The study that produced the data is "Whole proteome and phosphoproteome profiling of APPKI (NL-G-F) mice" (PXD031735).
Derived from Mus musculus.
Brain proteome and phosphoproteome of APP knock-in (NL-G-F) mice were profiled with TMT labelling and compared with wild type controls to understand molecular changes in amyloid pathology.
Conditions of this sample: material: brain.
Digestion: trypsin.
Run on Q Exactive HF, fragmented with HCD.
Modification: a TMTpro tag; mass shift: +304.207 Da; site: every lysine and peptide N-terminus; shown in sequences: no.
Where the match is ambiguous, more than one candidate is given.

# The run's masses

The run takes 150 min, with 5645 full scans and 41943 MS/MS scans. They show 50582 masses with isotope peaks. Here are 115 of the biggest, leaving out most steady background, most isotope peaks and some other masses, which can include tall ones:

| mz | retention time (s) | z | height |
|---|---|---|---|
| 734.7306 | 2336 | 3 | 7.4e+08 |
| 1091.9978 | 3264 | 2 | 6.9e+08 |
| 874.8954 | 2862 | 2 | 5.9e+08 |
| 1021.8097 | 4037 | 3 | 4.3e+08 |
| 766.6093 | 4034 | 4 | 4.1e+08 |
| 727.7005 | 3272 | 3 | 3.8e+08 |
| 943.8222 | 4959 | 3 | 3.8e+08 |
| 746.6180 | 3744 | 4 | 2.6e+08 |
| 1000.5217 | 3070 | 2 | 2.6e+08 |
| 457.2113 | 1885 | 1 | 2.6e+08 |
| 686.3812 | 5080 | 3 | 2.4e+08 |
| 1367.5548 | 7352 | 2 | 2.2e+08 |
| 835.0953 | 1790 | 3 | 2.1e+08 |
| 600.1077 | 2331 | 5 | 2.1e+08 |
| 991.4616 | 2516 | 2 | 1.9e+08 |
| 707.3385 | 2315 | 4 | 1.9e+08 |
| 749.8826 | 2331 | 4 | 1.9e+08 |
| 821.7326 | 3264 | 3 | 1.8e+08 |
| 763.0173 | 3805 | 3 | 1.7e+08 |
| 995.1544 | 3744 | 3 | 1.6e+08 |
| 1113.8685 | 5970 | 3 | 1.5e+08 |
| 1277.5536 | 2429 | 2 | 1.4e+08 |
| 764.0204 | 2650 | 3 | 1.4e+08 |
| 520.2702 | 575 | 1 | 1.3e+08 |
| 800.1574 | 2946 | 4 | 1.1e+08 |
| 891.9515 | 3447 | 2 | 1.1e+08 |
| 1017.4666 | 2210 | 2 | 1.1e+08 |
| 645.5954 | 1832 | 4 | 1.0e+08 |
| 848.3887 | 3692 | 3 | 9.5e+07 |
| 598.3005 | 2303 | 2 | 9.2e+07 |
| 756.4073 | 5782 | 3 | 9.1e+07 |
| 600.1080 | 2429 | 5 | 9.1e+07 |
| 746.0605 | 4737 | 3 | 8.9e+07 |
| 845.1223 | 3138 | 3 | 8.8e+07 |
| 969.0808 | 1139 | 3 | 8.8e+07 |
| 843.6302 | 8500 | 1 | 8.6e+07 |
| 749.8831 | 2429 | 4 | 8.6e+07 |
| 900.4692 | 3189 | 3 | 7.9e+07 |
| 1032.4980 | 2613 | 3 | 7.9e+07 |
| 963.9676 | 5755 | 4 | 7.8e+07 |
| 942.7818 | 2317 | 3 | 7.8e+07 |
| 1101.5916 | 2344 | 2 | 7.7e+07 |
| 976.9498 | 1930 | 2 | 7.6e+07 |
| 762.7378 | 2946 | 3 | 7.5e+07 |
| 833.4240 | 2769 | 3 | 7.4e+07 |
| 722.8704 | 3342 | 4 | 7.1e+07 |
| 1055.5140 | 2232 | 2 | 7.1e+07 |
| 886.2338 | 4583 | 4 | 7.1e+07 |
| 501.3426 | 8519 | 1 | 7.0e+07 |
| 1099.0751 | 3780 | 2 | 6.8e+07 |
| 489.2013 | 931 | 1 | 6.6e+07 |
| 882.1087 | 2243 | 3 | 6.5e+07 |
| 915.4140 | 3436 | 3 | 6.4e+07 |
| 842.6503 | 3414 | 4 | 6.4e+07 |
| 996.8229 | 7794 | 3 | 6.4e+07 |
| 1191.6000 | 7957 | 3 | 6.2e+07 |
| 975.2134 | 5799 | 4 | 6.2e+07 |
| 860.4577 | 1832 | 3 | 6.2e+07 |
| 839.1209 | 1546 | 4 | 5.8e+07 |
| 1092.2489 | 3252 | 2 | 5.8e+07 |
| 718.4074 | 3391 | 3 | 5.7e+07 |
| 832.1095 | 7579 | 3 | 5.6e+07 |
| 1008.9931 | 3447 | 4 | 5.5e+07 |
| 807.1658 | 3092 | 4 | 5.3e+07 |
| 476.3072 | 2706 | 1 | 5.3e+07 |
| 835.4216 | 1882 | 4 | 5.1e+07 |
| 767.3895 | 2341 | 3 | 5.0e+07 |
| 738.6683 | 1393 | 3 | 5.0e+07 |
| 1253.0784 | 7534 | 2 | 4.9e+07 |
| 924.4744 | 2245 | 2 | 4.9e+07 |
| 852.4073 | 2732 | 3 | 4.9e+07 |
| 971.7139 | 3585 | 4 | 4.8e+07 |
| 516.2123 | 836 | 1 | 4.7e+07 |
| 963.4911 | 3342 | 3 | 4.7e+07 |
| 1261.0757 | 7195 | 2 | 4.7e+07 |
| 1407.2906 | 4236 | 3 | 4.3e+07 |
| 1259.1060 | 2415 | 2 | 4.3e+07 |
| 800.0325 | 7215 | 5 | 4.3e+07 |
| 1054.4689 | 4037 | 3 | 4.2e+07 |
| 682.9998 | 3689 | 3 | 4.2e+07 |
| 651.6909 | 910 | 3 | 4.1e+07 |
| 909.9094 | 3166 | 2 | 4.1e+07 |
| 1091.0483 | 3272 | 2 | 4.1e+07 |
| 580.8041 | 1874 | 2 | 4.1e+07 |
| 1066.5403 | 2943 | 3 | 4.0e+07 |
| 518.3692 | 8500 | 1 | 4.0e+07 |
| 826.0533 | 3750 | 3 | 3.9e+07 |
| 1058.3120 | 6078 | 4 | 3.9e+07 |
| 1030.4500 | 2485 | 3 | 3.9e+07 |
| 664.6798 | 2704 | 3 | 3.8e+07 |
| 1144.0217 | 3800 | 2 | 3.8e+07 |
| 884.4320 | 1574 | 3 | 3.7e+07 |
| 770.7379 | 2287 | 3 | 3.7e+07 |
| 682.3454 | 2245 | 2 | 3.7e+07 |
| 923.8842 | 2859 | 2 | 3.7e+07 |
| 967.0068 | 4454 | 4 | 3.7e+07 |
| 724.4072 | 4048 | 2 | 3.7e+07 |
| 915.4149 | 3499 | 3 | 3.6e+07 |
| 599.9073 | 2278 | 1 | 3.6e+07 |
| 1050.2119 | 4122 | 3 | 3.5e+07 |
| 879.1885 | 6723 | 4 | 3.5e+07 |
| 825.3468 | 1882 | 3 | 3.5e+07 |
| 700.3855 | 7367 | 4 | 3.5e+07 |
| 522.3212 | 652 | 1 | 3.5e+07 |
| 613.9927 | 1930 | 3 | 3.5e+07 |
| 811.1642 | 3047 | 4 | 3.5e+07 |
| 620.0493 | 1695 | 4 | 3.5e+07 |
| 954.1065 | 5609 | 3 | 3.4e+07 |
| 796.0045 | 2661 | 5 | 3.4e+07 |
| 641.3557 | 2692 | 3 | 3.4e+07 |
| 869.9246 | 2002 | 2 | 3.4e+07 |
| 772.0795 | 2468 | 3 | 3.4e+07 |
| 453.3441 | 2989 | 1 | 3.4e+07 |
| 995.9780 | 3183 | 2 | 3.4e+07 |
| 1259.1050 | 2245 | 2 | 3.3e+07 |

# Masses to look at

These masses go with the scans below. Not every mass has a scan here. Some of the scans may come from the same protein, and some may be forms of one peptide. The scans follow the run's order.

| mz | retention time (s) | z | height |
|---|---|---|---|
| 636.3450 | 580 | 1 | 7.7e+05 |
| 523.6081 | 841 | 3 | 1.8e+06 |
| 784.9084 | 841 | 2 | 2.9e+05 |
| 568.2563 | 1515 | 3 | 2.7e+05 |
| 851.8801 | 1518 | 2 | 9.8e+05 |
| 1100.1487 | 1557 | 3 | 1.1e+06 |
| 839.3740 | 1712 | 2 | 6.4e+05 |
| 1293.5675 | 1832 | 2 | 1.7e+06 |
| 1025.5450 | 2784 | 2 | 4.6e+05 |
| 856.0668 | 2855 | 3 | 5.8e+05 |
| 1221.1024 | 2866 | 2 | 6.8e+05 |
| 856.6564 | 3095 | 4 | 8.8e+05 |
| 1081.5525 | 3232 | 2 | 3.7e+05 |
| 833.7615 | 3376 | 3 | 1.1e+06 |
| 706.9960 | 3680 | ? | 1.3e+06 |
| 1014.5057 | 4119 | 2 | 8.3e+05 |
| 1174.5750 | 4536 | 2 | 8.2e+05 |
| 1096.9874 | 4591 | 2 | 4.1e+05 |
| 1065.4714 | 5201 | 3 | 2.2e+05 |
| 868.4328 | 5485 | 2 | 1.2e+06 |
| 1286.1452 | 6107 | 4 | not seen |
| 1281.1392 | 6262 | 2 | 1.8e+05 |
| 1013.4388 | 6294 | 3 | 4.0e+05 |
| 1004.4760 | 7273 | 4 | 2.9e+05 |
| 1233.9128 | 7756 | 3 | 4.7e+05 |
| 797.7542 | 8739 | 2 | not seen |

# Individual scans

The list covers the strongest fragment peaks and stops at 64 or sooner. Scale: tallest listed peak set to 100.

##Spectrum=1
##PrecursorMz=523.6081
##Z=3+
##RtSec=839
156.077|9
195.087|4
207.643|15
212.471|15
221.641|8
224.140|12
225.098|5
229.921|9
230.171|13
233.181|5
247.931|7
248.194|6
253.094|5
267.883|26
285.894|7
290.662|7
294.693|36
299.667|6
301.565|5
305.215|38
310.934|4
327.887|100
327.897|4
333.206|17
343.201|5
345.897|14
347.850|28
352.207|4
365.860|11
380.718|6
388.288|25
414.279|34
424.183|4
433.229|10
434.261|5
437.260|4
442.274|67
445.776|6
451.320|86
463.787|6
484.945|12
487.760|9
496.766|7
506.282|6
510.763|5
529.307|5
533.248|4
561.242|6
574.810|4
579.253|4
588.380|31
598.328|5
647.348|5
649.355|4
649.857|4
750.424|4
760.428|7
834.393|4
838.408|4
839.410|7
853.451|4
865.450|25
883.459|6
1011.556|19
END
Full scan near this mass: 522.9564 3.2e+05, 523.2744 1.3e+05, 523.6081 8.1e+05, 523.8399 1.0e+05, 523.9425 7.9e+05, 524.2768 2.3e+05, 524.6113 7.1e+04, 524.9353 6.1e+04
Assignment: HSS[Phospho]LGDHK
How sure: probable, 95%
Alternative assignments: none found
Peak identities: 221.641 [b1 2+], 294.693 [y2 2+], 299.667 [b3-H3PO4 2+], 305.215 [whole tag], 343.201 [y3-H2O 2+], 352.207 [y3 2+], 380.718 [y4 2+], 414.279 [a1], 437.260 [y5 2+], 442.274 [b1], 451.320 [y1], 510.763 [b7-H3PO4 2+], 529.307 [b2], 588.380 [y2], 598.328 [b3-H3PO4], 760.428 [y4], 883.459 [b6-H3PO4]

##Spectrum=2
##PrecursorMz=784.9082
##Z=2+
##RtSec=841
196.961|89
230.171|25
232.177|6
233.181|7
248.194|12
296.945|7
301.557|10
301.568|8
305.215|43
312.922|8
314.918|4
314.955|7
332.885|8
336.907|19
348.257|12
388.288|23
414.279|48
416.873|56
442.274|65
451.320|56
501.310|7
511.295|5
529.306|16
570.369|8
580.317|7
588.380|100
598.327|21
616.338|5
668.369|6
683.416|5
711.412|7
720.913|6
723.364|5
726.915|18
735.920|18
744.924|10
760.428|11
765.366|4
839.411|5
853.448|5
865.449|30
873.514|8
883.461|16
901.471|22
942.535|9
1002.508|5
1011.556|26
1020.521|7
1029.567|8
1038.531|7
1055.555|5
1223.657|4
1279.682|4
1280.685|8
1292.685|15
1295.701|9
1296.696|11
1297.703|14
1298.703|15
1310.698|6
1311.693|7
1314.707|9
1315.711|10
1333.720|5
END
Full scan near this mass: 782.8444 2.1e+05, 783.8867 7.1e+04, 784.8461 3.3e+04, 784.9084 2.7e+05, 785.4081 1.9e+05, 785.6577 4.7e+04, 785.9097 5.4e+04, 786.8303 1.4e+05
The same neutral mass as scan 1, at another charge and at about the same time. Shared peaks include scan 1's b1, b2, y1, y2 and y4.
Assignment: HSS[Phospho]LGDHK
How sure: secure, 99%
Alternative assignments: none found
Peak identities: 305.215 [whole tag], 414.279 [a1], 442.274 [b1], 451.320 [y1], 501.310 [a2], 511.295 [b2-H2O], 529.306 [b2], 570.369 [y2-H2O], 588.380 [y2], 598.327 [b3-H3PO4], 711.412 [b4-H3PO4], 735.920 [prec-H3PO4 2+], 760.428 [y4], 873.514 [y5], 883.461 [b6-H3PO4], 942.535 [y6-H3PO4], 1020.521 [b7-H3PO4], 1029.567 [y7-H3PO4]

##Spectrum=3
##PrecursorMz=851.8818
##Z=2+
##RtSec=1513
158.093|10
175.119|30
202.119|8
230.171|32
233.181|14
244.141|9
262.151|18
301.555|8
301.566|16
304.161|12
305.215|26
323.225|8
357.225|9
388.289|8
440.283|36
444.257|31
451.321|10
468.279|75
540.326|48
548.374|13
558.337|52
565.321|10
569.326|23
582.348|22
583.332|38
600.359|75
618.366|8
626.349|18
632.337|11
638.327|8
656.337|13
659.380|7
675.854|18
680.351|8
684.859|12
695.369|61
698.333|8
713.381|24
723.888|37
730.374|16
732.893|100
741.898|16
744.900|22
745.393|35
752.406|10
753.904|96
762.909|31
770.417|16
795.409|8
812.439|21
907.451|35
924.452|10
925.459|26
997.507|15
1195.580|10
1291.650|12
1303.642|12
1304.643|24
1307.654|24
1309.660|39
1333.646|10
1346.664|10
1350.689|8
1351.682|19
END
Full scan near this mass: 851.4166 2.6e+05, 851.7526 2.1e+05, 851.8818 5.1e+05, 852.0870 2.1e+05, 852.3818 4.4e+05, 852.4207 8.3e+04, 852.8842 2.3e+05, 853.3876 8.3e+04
Assignment: YTGS[Phospho]PDSLRS[Phospho]R
How sure: favoured, 65%
Alternative assignments: YTGS[Phospho]PDS[Phospho]LRSR (outside chance, 30%)
Peak identities, assuming the first: 158.093 [y1-NH3], 175.119 [y1], 244.141 [y2-H3PO4], 305.215 [whole tag], 357.225 [int SLR], 440.283 [a1], 468.279 [b1], 569.326 [b2], 600.359 [y5-H3PO4], 626.349 [b3], 632.337 [b9-H3PO4 2+], 695.369 [b4-H3PO4], 698.333 [y5], 812.439 [y7-H3PO4], 907.451 [b6-H3PO4]

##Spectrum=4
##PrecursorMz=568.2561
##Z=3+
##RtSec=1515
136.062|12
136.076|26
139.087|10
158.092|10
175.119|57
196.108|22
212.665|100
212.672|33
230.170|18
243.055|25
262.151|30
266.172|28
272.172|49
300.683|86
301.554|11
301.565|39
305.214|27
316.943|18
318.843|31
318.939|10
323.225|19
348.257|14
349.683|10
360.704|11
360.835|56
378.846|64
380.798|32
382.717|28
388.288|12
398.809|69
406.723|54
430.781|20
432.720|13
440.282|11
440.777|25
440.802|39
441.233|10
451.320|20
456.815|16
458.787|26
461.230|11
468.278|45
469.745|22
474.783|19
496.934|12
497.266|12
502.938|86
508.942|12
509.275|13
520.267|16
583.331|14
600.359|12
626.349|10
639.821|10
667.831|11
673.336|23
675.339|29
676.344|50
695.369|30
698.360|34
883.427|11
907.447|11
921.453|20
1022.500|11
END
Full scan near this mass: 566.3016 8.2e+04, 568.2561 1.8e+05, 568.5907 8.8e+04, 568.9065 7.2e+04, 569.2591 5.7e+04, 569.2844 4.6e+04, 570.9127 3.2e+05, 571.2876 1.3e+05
Assignment: YTGS[Phospho]PDS[Phospho]LRSR
How sure: probable, 95%
Alternative assignments: none found
Peak identities: 136.076 [Imm-Y], 158.092 [y1-NH3], 175.119 [y1], 262.151 [y2], 266.172 [y4 2+], 300.683 [y5-H3PO4 2+], 305.214 [whole tag], 406.723 [y7-H3PO4 2+], 440.282 [a1], 468.278 [b1], 600.359 [y5-H3PO4], 626.349 [b3], 695.369 [b4-H3PO4], 907.447 [b6-H3PO4]

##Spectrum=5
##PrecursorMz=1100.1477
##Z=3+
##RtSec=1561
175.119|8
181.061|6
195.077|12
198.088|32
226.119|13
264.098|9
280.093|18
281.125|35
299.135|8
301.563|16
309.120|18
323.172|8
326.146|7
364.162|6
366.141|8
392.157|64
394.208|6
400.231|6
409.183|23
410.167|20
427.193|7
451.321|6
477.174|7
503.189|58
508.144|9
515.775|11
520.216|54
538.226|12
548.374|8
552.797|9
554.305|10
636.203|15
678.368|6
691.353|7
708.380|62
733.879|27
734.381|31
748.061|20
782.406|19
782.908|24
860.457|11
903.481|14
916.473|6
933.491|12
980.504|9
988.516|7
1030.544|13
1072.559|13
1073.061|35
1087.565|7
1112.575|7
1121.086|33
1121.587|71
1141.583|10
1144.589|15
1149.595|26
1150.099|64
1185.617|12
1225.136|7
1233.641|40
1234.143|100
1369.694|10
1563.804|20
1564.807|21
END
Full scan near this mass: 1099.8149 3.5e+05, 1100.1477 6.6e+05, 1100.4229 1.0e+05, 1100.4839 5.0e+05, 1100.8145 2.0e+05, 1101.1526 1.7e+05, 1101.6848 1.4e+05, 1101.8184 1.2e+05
Assignment: TYPGHSPSHTPPAS[Phospho]QS[Phospho]Q[Deamidated]EPEYSHRR
How sure: outside chance, 10%
Alternative assignments: TYPGHSPSHTPPAS[Phospho]Q[Deamidated]S[Phospho]QEPEYSHRR (outside chance, 10%); TYPGHSPSHTPPAS[Phospho]QSQEPEYS[Phospho]HRR via the M+1 peak (outside chance, 5%); TYPGHSPSHTPPAS[Phospho]QS[Phospho]QEPEYSHRR via the M+1 peak (outside chance, 5%)
Peak identities, assuming the first: 175.119 [y1], 733.879 [b11 2+], 734.381 [b11 2+ isotope], 782.406 [b12 2+], 782.908 [b12 2+ isotope], 916.473 [b15-H3PO4 2+], 1369.694 [b10], 1563.804 [b12], 1564.807 [b12 isotope]

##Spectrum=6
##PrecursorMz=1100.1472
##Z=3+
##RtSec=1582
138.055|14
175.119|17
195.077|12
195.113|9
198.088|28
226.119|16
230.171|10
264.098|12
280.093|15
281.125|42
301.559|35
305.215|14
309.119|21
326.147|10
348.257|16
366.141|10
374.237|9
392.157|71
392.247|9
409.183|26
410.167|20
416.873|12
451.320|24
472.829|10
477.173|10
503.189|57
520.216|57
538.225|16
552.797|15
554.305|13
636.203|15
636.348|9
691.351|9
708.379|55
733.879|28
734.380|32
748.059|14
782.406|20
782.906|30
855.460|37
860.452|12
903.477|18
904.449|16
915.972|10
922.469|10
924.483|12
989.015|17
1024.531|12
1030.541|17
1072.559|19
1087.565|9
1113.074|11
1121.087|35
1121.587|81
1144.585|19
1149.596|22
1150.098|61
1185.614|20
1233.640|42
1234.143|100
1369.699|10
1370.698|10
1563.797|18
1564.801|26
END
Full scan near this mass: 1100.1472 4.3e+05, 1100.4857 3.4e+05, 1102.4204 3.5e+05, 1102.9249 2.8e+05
Assignment: none found

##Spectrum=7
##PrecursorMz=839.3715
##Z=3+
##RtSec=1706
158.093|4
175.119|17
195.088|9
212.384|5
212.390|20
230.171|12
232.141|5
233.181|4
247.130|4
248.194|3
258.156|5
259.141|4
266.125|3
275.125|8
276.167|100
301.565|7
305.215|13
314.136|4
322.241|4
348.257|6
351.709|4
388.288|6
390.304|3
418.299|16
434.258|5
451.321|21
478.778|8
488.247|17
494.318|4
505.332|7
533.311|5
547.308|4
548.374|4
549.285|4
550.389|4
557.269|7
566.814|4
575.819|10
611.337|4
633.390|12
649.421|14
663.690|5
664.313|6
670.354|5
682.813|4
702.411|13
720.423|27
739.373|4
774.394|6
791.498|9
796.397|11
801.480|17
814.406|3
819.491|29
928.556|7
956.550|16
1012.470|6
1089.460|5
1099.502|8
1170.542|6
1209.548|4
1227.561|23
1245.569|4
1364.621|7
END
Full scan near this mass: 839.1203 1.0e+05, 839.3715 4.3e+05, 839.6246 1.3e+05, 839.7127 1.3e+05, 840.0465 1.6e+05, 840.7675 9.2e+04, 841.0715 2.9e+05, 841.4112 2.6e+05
Assignment: LSQSVHHGASS[Phospho]EGSLS[Phospho]PDTR
How sure: uncertain, 45%
Alternative assignments: LSQSVHHGAS[Phospho]SEGSLS[Phospho]PDTR (outside chance, 35%); LSQSVHHGASSEGS[Phospho]LS[Phospho]PDTR (outside chance, 5%)
Peak identities, assuming the first: 158.093 [y1-NH3], 175.119 [y1], 195.088 [int HG], 247.130 [int HH-CO], 258.156 [y2-H2O], 259.141 [y2-NH3], 266.125 [int HGA], 275.125 [int HH], 276.167 [y2], 305.215 [whole tag], 314.136 [int PDT], 390.304 [a1], 418.299 [b1], 478.778 [b6 2+], 488.247 [y4], 505.332 [b2], 547.308 [b7 2+], 557.269 [y5-H3PO4], 566.814 [b8-H2O 2+], 575.819 [b8 2+], 611.337 [b9 2+], 633.390 [b3], 670.354 [y6-H3PO4], 702.411 [b4-H2O], 720.423 [b4], 791.498 [a5], 801.480 [b5-H2O], 814.406 [y8-H3PO4], 819.491 [b5], 928.556 [a6], 956.550 [b6]

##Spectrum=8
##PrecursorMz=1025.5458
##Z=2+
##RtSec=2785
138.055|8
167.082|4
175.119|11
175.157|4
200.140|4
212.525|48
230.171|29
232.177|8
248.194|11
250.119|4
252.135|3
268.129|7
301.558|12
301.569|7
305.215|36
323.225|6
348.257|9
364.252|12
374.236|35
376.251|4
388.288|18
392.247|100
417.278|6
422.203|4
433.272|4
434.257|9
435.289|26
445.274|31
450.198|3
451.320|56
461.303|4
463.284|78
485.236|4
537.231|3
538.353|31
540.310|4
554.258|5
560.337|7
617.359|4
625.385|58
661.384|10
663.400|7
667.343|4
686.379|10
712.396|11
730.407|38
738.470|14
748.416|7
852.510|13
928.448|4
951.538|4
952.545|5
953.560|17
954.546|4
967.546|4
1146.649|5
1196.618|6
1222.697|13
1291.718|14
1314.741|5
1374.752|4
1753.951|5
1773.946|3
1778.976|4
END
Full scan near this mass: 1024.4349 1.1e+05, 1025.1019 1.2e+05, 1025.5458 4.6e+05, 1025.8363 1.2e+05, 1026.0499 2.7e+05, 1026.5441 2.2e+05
Assignment: SAPTS[Phospho]PTATNISSK
How sure: probable, 95%
Alternative assignments: none found
Peak identities: 305.215 [whole tag], 364.252 [a1], 392.247 [b1], 435.289 [a2], 445.274 [b2-H2O], 451.320 [y1], 463.284 [b2], 485.236 [int PTATN], 538.353 [y2], 560.337 [b3], 625.385 [y3], 661.384 [b4], 730.407 [b5-H3PO4], 738.470 [y4], 852.510 [y5], 953.560 [y6], 1222.697 [y9], 1291.718 [y10-H3PO4]

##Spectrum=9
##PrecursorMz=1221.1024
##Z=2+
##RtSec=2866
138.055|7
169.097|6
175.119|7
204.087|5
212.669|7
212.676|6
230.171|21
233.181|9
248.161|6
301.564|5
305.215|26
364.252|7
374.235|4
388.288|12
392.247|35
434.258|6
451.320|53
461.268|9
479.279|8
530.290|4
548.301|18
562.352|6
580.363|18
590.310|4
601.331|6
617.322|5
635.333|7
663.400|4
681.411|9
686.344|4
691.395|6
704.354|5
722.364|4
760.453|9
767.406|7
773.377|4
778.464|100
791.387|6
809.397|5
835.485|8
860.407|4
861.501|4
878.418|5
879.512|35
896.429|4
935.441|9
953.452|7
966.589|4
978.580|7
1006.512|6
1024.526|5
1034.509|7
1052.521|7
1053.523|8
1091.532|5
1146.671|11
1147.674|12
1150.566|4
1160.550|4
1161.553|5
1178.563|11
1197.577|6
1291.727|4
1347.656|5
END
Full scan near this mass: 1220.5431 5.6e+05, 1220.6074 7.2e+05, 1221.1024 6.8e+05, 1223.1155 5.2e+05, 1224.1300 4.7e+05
Assignment: SSS[Phospho]SSSSGVGSPAVTPTEK via the M+1 peak
How sure: outside chance, 35%
Alternative assignments: SSSS[Phospho]SSSGVGSPAVTPTEK via the M+1 peak (outside chance, 20%); SSSSS[Phospho]SSGVGSPAVTPTEK via the M+1 peak (outside chance, 10%); SSSSSS[Phospho]SGVGSPAVTPTEK via the M+1 peak (outside chance, 10%)
Peak identities, assuming the first: 169.097 [int PA], 305.215 [whole tag], 364.252 [a1], 392.247 [b1], 451.320 [y1], 461.268 [b2-H2O], 479.279 [b2], 548.301 [b3-H3PO4], 562.352 [y2-H2O], 580.363 [y2], 635.333 [b4-H3PO4], 663.400 [y3-H2O], 681.411 [y3], 722.364 [b5-H3PO4], 760.453 [y4-H2O], 778.464 [y4], 809.397 [b6-H3PO4], 861.501 [y5-H2O], 879.512 [y5], 896.429 [b7-H3PO4], 953.452 [b8-H3PO4], 978.580 [y6], 1052.521 [b9-H3PO4], 1053.523 [b9-H3PO4 isotope], 1146.671 [y8], 1147.674 [y8 isotope]

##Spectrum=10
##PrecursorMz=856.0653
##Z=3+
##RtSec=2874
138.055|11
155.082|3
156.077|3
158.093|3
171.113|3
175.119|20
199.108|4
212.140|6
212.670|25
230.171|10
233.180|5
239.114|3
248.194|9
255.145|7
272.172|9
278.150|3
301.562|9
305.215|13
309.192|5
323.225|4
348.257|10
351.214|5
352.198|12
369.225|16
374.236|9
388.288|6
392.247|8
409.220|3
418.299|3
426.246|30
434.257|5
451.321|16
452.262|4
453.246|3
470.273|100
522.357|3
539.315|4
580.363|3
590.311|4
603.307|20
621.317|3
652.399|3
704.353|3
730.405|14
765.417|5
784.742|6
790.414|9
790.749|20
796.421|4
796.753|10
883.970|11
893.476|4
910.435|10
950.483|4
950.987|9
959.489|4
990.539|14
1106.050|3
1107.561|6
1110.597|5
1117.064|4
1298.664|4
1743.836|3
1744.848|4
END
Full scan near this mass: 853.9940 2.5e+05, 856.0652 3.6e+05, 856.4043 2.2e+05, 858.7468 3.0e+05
Assignment: S[Phospho]GGDTHS[Phospho]PPRGLGPSIDTPPR via the M+1 peak
How sure: uncertain, 45%
Alternative assignments: SGGDT[Phospho]HS[Phospho]PPRGLGPSIDTPPR via the M+1 peak (uncertain, 40%)
Peak identities, assuming the first: 158.093 [y1-NH3], 175.119 [y1], 255.145 [y2-NH3], 272.172 [y2], 305.215 [whole tag], 351.214 [y3-H2O], 352.198 [y3-NH3], 369.225 [y3], 452.262 [y4-H2O], 453.246 [y4-NH3], 470.273 [y4], 603.307 [b4-H3PO4], 704.353 [b5-H3PO4], 730.405 [y14 2+], 883.970 [y17-H3PO4 2+]

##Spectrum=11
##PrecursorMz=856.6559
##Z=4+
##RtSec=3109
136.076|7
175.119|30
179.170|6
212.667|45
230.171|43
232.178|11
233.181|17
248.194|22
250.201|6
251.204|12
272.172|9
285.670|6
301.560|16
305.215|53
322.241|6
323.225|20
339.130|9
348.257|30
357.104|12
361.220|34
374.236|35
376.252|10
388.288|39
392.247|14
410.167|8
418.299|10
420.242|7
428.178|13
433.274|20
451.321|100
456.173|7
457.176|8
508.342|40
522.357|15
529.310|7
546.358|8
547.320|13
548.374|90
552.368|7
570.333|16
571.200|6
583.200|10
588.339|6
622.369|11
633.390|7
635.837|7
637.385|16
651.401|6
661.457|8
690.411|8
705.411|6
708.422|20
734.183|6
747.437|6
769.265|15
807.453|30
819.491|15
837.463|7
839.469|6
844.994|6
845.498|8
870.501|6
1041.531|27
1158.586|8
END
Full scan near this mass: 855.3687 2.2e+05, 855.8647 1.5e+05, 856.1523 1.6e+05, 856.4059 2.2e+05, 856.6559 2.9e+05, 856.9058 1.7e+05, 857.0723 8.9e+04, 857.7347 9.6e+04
Assignment: none found

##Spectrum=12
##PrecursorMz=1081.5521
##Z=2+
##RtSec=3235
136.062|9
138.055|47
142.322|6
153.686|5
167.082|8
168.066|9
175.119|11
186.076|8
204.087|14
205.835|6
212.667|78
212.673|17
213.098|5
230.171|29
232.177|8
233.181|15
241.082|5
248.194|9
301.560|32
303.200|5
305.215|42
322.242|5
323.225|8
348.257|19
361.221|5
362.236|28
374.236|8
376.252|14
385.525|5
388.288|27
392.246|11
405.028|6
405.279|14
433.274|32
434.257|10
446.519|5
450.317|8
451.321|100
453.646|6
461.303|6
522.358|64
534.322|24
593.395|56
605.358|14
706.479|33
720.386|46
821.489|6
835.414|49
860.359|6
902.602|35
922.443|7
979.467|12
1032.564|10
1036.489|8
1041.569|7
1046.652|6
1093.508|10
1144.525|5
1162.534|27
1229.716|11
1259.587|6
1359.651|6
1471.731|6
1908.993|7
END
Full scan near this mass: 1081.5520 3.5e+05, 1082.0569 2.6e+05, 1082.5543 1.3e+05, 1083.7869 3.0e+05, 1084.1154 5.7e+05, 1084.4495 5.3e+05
Assignment: GATADDSGGGS[Phospho]PVLAAK
How sure: secure, 99%
Alternative assignments: none found
Peak identities: 305.215 [whole tag], 362.236 [b1], 405.279 [a2], 433.274 [b2], 451.321 [y1], 522.358 [y2], 534.322 [b3], 593.395 [y3], 605.358 [b4], 706.479 [y4], 720.386 [b5], 835.414 [b6], 902.602 [y6], 922.443 [b7], 979.467 [b8], 1032.564 [prec-H3PO4 2+], 1036.489 [b9], 1093.508 [b10], 1162.534 [b11-H3PO4], 1229.716 [y11-H3PO4], 1259.587 [b12-H3PO4], 1471.731 [b14-H3PO4]

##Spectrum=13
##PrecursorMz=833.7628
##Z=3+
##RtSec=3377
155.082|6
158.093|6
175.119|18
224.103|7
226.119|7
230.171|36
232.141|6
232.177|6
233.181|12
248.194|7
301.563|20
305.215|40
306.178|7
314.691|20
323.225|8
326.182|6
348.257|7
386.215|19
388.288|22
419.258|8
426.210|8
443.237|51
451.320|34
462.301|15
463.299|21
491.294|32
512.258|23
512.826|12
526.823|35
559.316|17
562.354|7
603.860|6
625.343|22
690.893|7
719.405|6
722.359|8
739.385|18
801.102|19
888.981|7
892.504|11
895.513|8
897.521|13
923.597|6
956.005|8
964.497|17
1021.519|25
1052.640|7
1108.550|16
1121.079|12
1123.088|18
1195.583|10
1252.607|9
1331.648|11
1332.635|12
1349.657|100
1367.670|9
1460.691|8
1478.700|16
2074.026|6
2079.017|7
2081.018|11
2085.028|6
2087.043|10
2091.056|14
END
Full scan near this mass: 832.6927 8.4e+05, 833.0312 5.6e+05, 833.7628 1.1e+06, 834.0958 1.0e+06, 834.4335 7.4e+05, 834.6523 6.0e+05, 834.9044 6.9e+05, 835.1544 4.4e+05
Assignment: WKEPGSSGPQNLS[Phospho]GPGGR
How sure: secure, 99%
Alternative assignments: none found
Peak identities: 155.082 [int PG], 158.093 [y1-NH3], 175.119 [y1], 226.119 [int PQ], 232.141 [y2], 305.215 [whole tag], 386.215 [y4], 426.210 [y5-NH3], 443.237 [y5], 462.301 [b2 2+], 463.299 [a1], 491.294 [b1], 512.258 [y6-H3PO4], 526.823 [b3 2+], 562.354 [int KE], 603.860 [b5 2+], 625.343 [y7-H3PO4], 690.893 [b7 2+], 719.405 [b8 2+], 739.385 [y8-H3PO4], 801.102 [prec-H3PO4 3+], 888.981 [b11 2+], 923.597 [b2], 956.005 [y17-H3PO4 2+], 964.497 [y10-H3PO4], 1021.519 [y11-H3PO4], 1052.640 [b3], 1108.550 [y12-H3PO4], 1195.583 [y13-H3PO4], 1252.607 [y14-H3PO4], 1349.657 [y15-H3PO4], 1478.700 [y16-H3PO4]

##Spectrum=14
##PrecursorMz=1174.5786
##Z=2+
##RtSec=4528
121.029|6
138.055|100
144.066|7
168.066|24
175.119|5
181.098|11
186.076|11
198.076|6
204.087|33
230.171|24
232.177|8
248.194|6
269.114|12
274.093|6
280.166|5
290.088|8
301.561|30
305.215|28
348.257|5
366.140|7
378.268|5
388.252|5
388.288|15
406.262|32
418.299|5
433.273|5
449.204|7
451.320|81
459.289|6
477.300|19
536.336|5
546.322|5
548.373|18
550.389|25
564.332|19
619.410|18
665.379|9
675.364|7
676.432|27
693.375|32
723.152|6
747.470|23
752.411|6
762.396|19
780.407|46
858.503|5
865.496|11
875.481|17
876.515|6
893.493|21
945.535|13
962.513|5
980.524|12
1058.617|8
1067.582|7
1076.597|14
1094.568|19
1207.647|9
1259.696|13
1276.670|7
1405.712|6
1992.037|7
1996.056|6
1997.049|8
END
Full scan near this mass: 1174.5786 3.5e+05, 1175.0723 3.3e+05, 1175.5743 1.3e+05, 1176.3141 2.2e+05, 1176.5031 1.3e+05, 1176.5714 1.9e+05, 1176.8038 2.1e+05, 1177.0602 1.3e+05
Assignment: TASESISNLS[Phospho]EAGS[Phospho]VK
How sure: probable, 90%
Alternative assignments: none found
Peak identities: 305.215 [whole tag], 378.268 [a1], 406.262 [b1], 451.320 [y1], 459.289 [b2-H2O], 477.300 [b2], 536.336 [a3], 546.322 [b3-H2O], 550.389 [y2], 564.332 [b3], 619.410 [y3-H3PO4], 665.379 [a4], 675.364 [b4-H2O], 676.432 [y4-H3PO4], 693.375 [b4], 747.470 [y5-H3PO4], 752.411 [a5], 762.396 [b5-H2O], 780.407 [b5], 865.496 [a6], 875.481 [b6-H2O], 876.515 [y6-H3PO4], 893.493 [b6], 962.513 [b7-H2O], 980.524 [b7], 1094.568 [b8], 1207.647 [b9], 1276.670 [b10-H3PO4], 1405.712 [b11-H3PO4]

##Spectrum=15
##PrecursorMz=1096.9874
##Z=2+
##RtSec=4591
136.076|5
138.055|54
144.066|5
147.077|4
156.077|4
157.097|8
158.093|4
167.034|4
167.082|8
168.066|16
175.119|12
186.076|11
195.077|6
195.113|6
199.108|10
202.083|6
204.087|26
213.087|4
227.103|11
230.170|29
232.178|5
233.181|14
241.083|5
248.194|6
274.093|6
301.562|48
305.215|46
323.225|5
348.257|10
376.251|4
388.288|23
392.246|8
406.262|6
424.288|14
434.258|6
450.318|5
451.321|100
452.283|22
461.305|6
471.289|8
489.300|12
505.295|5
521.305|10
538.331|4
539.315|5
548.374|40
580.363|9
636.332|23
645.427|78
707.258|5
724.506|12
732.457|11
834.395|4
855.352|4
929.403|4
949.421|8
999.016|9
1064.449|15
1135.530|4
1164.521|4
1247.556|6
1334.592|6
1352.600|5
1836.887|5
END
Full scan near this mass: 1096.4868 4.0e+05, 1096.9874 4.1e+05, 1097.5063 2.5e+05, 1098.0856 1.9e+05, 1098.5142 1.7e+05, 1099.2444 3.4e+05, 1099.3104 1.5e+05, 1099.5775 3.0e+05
Assignment: FS[Phospho]DS[Phospho]EDDVTSPPK via the M+1 peak
How sure: outside chance, 35%
Alternative assignments: FSDS[Phospho]EDDVT[Phospho]SPPK via the M+1 peak (outside chance, 20%); FS[Phospho]DSEDDVT[Phospho]SPPK via the M+1 peak (outside chance, 10%)
Peak identities, assuming the first: 305.215 [whole tag], 424.288 [a1], 451.321 [y1], 452.283 [b1], 521.305 [b2-H3PO4], 548.374 [y2], 636.332 [b3-H3PO4], 645.427 [y3], 732.457 [y4]

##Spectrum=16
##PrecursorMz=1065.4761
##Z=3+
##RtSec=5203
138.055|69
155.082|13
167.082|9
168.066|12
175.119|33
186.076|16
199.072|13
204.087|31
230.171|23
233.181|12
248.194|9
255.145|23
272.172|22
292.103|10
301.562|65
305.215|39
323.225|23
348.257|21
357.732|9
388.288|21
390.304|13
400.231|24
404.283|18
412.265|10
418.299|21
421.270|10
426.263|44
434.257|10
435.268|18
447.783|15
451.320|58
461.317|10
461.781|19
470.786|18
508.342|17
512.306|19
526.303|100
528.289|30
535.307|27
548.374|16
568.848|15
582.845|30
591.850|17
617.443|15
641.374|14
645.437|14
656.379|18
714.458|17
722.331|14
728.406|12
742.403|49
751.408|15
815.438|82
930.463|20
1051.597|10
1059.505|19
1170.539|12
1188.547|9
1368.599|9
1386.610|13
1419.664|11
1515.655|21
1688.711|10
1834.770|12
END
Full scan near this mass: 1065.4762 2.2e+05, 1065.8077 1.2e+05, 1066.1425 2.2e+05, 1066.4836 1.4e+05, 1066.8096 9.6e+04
Assignment: RALS[Phospho]HAELFGDES[Phospho]EEEDSSLGAGAPR
How sure: secure, 99%
Alternative assignments: none found
Peak identities: 175.119 [y1], 255.145 [y2-NH3], 272.172 [y2], 305.215 [whole tag], 323.225 [b3 2+], 357.732 [b4-H3PO4 2+], 400.231 [y4], 426.263 [b5-H3PO4 2+], 461.317 [b1], 461.781 [b6-H3PO4 2+], 526.303 [b7-H3PO4 2+], 528.289 [y6], 582.845 [b8-H3PO4 2+], 617.443 [a3], 641.374 [y7], 645.437 [b3], 656.379 [b9-H3PO4 2+], 714.458 [b4-H3PO4], 728.406 [y8], 742.403 [b11-H3PO4 2+], 815.438 [y9], 930.463 [y10], 1051.597 [b7-H3PO4], 1059.505 [y11], 1170.539 [y12-H2O], 1188.547 [y12], 1386.610 [y14-H3PO4], 1515.655 [y15-H3PO4], 1834.770 [y18-H3PO4]

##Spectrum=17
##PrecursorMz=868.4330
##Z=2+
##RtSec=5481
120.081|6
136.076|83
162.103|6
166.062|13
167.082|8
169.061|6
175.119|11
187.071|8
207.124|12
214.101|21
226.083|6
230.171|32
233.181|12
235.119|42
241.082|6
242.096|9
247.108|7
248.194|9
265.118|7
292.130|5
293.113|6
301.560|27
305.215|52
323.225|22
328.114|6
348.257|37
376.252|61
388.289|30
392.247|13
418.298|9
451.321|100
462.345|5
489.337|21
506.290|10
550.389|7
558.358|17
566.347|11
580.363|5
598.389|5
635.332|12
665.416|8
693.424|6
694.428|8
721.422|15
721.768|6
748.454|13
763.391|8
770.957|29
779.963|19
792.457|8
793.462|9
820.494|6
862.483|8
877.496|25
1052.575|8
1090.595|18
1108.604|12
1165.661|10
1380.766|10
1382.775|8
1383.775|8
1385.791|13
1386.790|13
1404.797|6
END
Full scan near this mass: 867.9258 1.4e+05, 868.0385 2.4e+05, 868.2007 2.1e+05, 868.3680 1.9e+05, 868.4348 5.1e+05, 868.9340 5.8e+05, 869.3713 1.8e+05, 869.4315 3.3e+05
Assignment: ALS[Phospho]YAS[Phospho]LDK
How sure: secure, 99%
Alternative assignments: none found
Peak identities: 136.076 [Imm-Y], 305.215 [whole tag], 348.257 [a1], 376.252 [b1], 451.321 [y1], 489.337 [b2], 558.358 [b3-H3PO4], 566.347 [y2], 721.422 [b4-H3PO4], 748.454 [y4-H3PO4], 792.457 [b5-H3PO4]

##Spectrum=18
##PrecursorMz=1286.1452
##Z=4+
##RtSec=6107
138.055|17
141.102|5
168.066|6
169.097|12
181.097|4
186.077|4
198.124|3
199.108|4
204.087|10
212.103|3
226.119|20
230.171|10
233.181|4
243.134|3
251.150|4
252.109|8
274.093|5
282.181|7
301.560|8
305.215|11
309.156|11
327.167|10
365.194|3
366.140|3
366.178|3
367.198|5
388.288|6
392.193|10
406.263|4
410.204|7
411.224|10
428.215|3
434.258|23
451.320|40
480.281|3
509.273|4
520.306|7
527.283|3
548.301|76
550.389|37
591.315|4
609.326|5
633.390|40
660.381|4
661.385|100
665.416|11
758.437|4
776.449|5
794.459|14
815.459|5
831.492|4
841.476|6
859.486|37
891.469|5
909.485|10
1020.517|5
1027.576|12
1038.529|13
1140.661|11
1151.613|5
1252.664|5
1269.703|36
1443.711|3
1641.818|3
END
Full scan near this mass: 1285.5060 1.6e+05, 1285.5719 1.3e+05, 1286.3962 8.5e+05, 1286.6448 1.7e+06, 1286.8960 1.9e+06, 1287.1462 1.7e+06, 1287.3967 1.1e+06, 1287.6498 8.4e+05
Assignment: no reliable match

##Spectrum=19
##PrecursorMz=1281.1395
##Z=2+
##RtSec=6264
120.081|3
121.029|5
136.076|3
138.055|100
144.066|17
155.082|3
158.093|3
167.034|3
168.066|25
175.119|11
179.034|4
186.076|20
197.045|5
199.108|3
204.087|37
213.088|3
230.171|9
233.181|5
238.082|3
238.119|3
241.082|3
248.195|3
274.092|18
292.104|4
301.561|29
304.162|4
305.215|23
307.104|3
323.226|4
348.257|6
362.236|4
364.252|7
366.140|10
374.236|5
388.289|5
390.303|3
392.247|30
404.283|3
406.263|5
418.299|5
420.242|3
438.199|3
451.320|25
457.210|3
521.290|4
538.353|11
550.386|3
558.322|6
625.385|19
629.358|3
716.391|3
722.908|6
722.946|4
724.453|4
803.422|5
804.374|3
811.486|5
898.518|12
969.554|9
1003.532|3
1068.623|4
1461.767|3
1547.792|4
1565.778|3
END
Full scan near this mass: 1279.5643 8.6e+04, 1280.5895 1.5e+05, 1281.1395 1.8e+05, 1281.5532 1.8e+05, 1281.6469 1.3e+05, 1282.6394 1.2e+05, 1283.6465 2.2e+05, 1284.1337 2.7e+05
Assignment: SPS[Phospho]ASSLSSMSSVASSVSSK
How sure: uncertain, 55%
Alternative assignments: SPSAS[Phospho]SLSSMSSVASSVSSK (outside chance, 15%); S[Phospho]PSASSLSSMSSVASSVSSK (outside chance, 15%); SPSASS[Phospho]LSSMSSVASSVSSK (outside chance, 10%)
Peak identities, assuming the first: 305.215 [whole tag], 364.252 [a1], 392.247 [b1], 451.320 [y1], 538.353 [y2], 558.322 [b3-H3PO4], 625.385 [y3], 629.358 [b4-H3PO4], 716.391 [b5-H3PO4], 724.453 [y4], 803.422 [b6-H3PO4], 811.486 [y5], 898.518 [y6], 969.554 [y7], 1003.532 [b8-H3PO4], 1068.623 [y8], 1547.792 [y13], 1565.778 [b14-H3PO4]

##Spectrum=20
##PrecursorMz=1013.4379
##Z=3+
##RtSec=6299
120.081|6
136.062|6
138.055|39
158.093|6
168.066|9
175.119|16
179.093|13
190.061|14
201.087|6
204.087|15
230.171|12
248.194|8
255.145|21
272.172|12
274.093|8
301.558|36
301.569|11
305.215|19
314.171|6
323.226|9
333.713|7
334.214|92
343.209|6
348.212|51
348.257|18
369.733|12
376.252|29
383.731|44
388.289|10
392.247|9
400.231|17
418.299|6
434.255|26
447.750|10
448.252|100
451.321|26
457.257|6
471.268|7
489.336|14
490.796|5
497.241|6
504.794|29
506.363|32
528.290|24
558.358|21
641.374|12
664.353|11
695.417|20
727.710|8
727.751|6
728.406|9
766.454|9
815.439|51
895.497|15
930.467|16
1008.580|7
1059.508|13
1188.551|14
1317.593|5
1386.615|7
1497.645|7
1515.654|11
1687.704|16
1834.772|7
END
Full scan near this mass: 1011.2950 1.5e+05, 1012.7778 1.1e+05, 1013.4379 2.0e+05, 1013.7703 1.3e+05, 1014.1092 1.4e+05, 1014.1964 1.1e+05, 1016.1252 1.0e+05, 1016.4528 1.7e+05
Relative to scan 16, the neutral mass is about 156.11 Da lighter. Recurring here: that scan's y4, y6, y7, y8, y9, y10, y11 and y12.
Assignment: ALS[Phospho]HAELFGDES[Phospho]EEEDSSLGAGAPR
How sure: secure, 99%
Alternative assignments: none found
Peak identities: 120.081 [Imm-F], 158.093 [y1-NH3], 175.119 [y1], 201.087 [int AE], 255.145 [y2-NH3], 272.172 [y2], 305.215 [whole tag], 314.171 [int AEL], 343.209 [y3], 348.212 [b4-H3PO4 2+], 348.257 [a1], 376.252 [b1], 383.731 [b5-H3PO4 2+], 400.231 [y4], 448.252 [b6-H3PO4 2+], 471.268 [y5], 489.336 [b2], 497.241 [b6 2+], 504.794 [b7-H3PO4 2+], 528.290 [y6], 558.358 [b3-H3PO4], 641.374 [y7], 664.353 [b10-H3PO4 2+], 695.417 [b4-H3PO4], 728.406 [y8], 766.454 [b5-H3PO4], 815.439 [y9], 895.497 [b6-H3PO4], 930.467 [y10], 1008.580 [b7-H3PO4], 1059.508 [y11], 1188.551 [y12], 1317.593 [y13], 1386.615 [y14-H3PO4], 1515.654 [y15-H3PO4], 1687.704 [y17-H3PO4], 1834.772 [y18-H3PO4]

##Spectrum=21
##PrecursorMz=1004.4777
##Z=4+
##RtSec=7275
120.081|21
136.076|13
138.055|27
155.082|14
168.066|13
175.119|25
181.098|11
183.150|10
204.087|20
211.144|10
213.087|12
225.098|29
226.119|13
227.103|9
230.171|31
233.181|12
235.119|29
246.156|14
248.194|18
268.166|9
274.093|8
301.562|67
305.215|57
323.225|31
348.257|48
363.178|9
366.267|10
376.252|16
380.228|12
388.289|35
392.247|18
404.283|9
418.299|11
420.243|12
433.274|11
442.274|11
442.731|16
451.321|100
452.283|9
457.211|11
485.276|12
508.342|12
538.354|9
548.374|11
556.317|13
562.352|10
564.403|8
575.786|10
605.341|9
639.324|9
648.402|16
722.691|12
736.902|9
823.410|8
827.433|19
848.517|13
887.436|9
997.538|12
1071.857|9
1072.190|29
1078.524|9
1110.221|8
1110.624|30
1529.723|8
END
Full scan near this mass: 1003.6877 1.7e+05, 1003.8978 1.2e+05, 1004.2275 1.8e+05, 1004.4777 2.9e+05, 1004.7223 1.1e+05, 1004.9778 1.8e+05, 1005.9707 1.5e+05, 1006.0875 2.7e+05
Assignment: HNGVDGLIPHQYIVVQDM[Oxidation]DDAFS[Phospho]DSLS[Phospho]QK via the M+2 peak
How sure: uncertain, 50%
Alternative assignments: HNGVDGLIPHQY[Phospho]IVVQDM[Oxidation]DDAFSDSLS[Phospho]QK via the M+2 peak (outside chance, 30%); HNGVDGLIPHQYIVVQDM[Oxidation]DDAFS[Phospho]DS[Phospho]LSQK via the M+2 peak (outside chance, 5%)
Peak identities, assuming the first: 120.081 [Imm-F], 136.076 [Imm-Y], 305.215 [whole tag], 363.178 [int PHQ], 442.274 [b1], 442.731 [b6 2+], 451.321 [y1], 556.317 [b2], 562.352 [y2-NH3], 639.324 [int PHQYI], 648.402 [y3-H3PO4], 736.902 [b11 2+], 827.433 [b5], 848.517 [y5-H3PO4], 997.538 [b7], 1110.624 [b8]

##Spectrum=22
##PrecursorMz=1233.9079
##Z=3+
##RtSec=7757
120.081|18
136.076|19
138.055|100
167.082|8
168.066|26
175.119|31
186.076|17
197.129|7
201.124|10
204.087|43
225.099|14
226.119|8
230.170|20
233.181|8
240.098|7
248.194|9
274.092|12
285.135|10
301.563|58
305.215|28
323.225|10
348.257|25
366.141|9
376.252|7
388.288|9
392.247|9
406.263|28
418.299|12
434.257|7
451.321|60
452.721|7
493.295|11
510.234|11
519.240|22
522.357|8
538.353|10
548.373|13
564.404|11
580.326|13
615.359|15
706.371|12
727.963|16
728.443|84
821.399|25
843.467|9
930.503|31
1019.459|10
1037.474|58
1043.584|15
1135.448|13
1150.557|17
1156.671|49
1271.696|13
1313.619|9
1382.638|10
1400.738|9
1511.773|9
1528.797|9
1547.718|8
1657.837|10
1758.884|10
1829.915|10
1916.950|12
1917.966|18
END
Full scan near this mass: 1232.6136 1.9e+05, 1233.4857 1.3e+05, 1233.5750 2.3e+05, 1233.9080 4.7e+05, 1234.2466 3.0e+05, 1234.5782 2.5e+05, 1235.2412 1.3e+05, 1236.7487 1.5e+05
Assignment: TSSGS[Phospho]DTDIYSFHSATEQEDLLSDIQQAIR via the M+1 peak
How sure: favoured, 80%
Alternative assignments: TSSGSDT[Phospho]DIYSFHSATEQEDLLSDIQQAIR via the M+1 peak (outside chance, 15%)
Peak identities, assuming the first: 120.081 [Imm-F], 136.076 [Imm-Y], 175.119 [y1], 201.124 [int LS], 225.099 [int HS], 285.135 [int FH], 305.215 [whole tag], 406.263 [b1], 493.295 [b2], 580.326 [b3], 615.359 [y5], 706.371 [b5-H3PO4], 728.443 [y6], 821.399 [b6-H3PO4], 843.467 [y7], 930.503 [y8], 1037.474 [b8-H3PO4], 1043.584 [y9], 1135.448 [b8], 1150.557 [b9-H3PO4], 1156.671 [y10], 1271.696 [y11], 1313.619 [b10-H3PO4], 1400.738 [y12], 1511.773 [y13-NH3], 1528.797 [y13], 1547.718 [b12-H3PO4], 1657.837 [y14], 1758.884 [y15], 1829.915 [y16], 1916.950 [y17], 1917.966 [y17 isotope]

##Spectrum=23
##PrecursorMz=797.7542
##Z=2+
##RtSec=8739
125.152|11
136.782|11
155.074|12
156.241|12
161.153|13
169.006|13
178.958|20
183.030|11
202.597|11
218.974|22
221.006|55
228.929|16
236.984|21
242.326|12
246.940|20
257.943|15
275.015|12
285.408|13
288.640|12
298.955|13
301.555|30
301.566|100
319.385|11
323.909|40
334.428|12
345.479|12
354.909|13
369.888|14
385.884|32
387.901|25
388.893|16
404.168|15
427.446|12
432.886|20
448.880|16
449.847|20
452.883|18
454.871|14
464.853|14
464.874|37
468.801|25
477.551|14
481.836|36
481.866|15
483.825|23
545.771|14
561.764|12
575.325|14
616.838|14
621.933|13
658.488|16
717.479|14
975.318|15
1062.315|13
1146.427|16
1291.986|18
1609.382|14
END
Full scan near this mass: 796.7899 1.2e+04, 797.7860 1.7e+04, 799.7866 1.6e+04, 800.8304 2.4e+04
Assignment: unassigned

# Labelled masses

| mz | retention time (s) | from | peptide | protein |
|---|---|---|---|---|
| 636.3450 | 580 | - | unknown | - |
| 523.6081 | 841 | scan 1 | HSS[Phospho]LGDHK | Srgap3 |
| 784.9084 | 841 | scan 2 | HSS[Phospho]LGDHK | Srgap3 |
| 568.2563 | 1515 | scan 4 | YTGS[Phospho]PDS[Phospho]LRSR | Plxna4 (or a close relative) |
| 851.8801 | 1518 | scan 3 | YTGS[Phospho]PDSLRS[Phospho]R (site uncertain) | Plxna4 (or a close relative) |
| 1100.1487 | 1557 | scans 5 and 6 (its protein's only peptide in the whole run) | TYPGHSPSHTPPAS[Phospho]QS[Phospho]Q[Deamidated]EPEYSHRR (only a guess) | Adamts18, if the peptide is right (rests on one peptide) |
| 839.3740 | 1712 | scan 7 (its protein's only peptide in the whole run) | LSQSVHHGASS[Phospho]EGSLS[Phospho]PDTR (site uncertain) | Wasf3 (rests on one peptide) |
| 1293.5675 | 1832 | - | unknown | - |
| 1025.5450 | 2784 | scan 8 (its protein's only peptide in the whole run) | SAPTS[Phospho]PTATNISSK | Peak1 (rests on one peptide) |
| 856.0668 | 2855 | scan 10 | S[Phospho]GGDTHS[Phospho]PPRGLGPSIDTPPR via the M+1 peak (site uncertain) | Srgap3 |
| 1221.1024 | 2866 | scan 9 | SSS[Phospho]SSSSGVGSPAVTPTEK via the M+1 peak (only a guess) | Srgap3, if the peptide is right |
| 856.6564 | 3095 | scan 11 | unknown | - |
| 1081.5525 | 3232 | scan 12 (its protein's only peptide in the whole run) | GATADDSGGGS[Phospho]PVLAAK | Fmn2 (rests on one peptide) |
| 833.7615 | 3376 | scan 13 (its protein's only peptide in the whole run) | WKEPGSSGPQNLS[Phospho]GPGGR | Smg9 (rests on one peptide) |
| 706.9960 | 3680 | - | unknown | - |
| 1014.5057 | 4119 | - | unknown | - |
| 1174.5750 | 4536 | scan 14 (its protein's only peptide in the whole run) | TASESISNLS[Phospho]EAGS[Phospho]VK | Clip1 (rests on one peptide) |
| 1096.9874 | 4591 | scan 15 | FS[Phospho]DS[Phospho]EDDVTSPPK via the M+1 peak (only a guess) | Rexo1, if the peptide is right |
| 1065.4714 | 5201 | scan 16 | RALS[Phospho]HAELFGDES[Phospho]EEEDSSLGAGAPR | Rexo1 |
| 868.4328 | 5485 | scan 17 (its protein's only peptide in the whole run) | ALS[Phospho]YAS[Phospho]LDK | Rictor (rests on one peptide) |
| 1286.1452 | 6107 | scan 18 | unknown | - |
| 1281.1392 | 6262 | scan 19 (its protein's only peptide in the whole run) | SPS[Phospho]ASSLSSMSSVASSVSSK (site uncertain) | Clip1 (rests on one peptide) |
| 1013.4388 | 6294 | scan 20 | ALS[Phospho]HAELFGDES[Phospho]EEEDSSLGAGAPR | Rexo1 |
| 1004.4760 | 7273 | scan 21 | HNGVDGLIPHQYIVVQDM[Oxidation]DDAFS[Phospho]DSLS[Phospho]QK via the M+2 peak (site uncertain) | Srgap3 |
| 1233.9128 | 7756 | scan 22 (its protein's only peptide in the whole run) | TSSGS[Phospho]DTDIYSFHSATEQEDLLSDIQQAIR via the M+1 peak (site uncertain) | Fmn2 (rests on one peptide) |
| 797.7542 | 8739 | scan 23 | unknown | - |

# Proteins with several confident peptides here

- Scans 1, 2, 10 and 21: 3 peptides of SLIT-ROBO Rho GTPase-activating protein 3 (Srgap3, Q812A2). These scans cover residues 786-814, 868-888 and 946-953 of its 1099 residues. Scan 9 may belong here too.
- Scans 12 and 22: 2 peptides of Formin-2 (Fmn2, Q9JL04). These scans cover residues 171-200 and 483-499 of its 1578 residues.
- Scans 14 and 19: 2 peptides of CAP-Gly domain-containing linker protein 1 (Clip1, Q922J3). These scans cover residues 190-205 and 309-328 of its 1391 residues.
- Scans 16 and 20: 2 peptides of RNA exonuclease 1 homolog (Rexo1, Q7TT28). These scans cover residues 502-527 of its 1213 residues. Scan 15 may belong here too.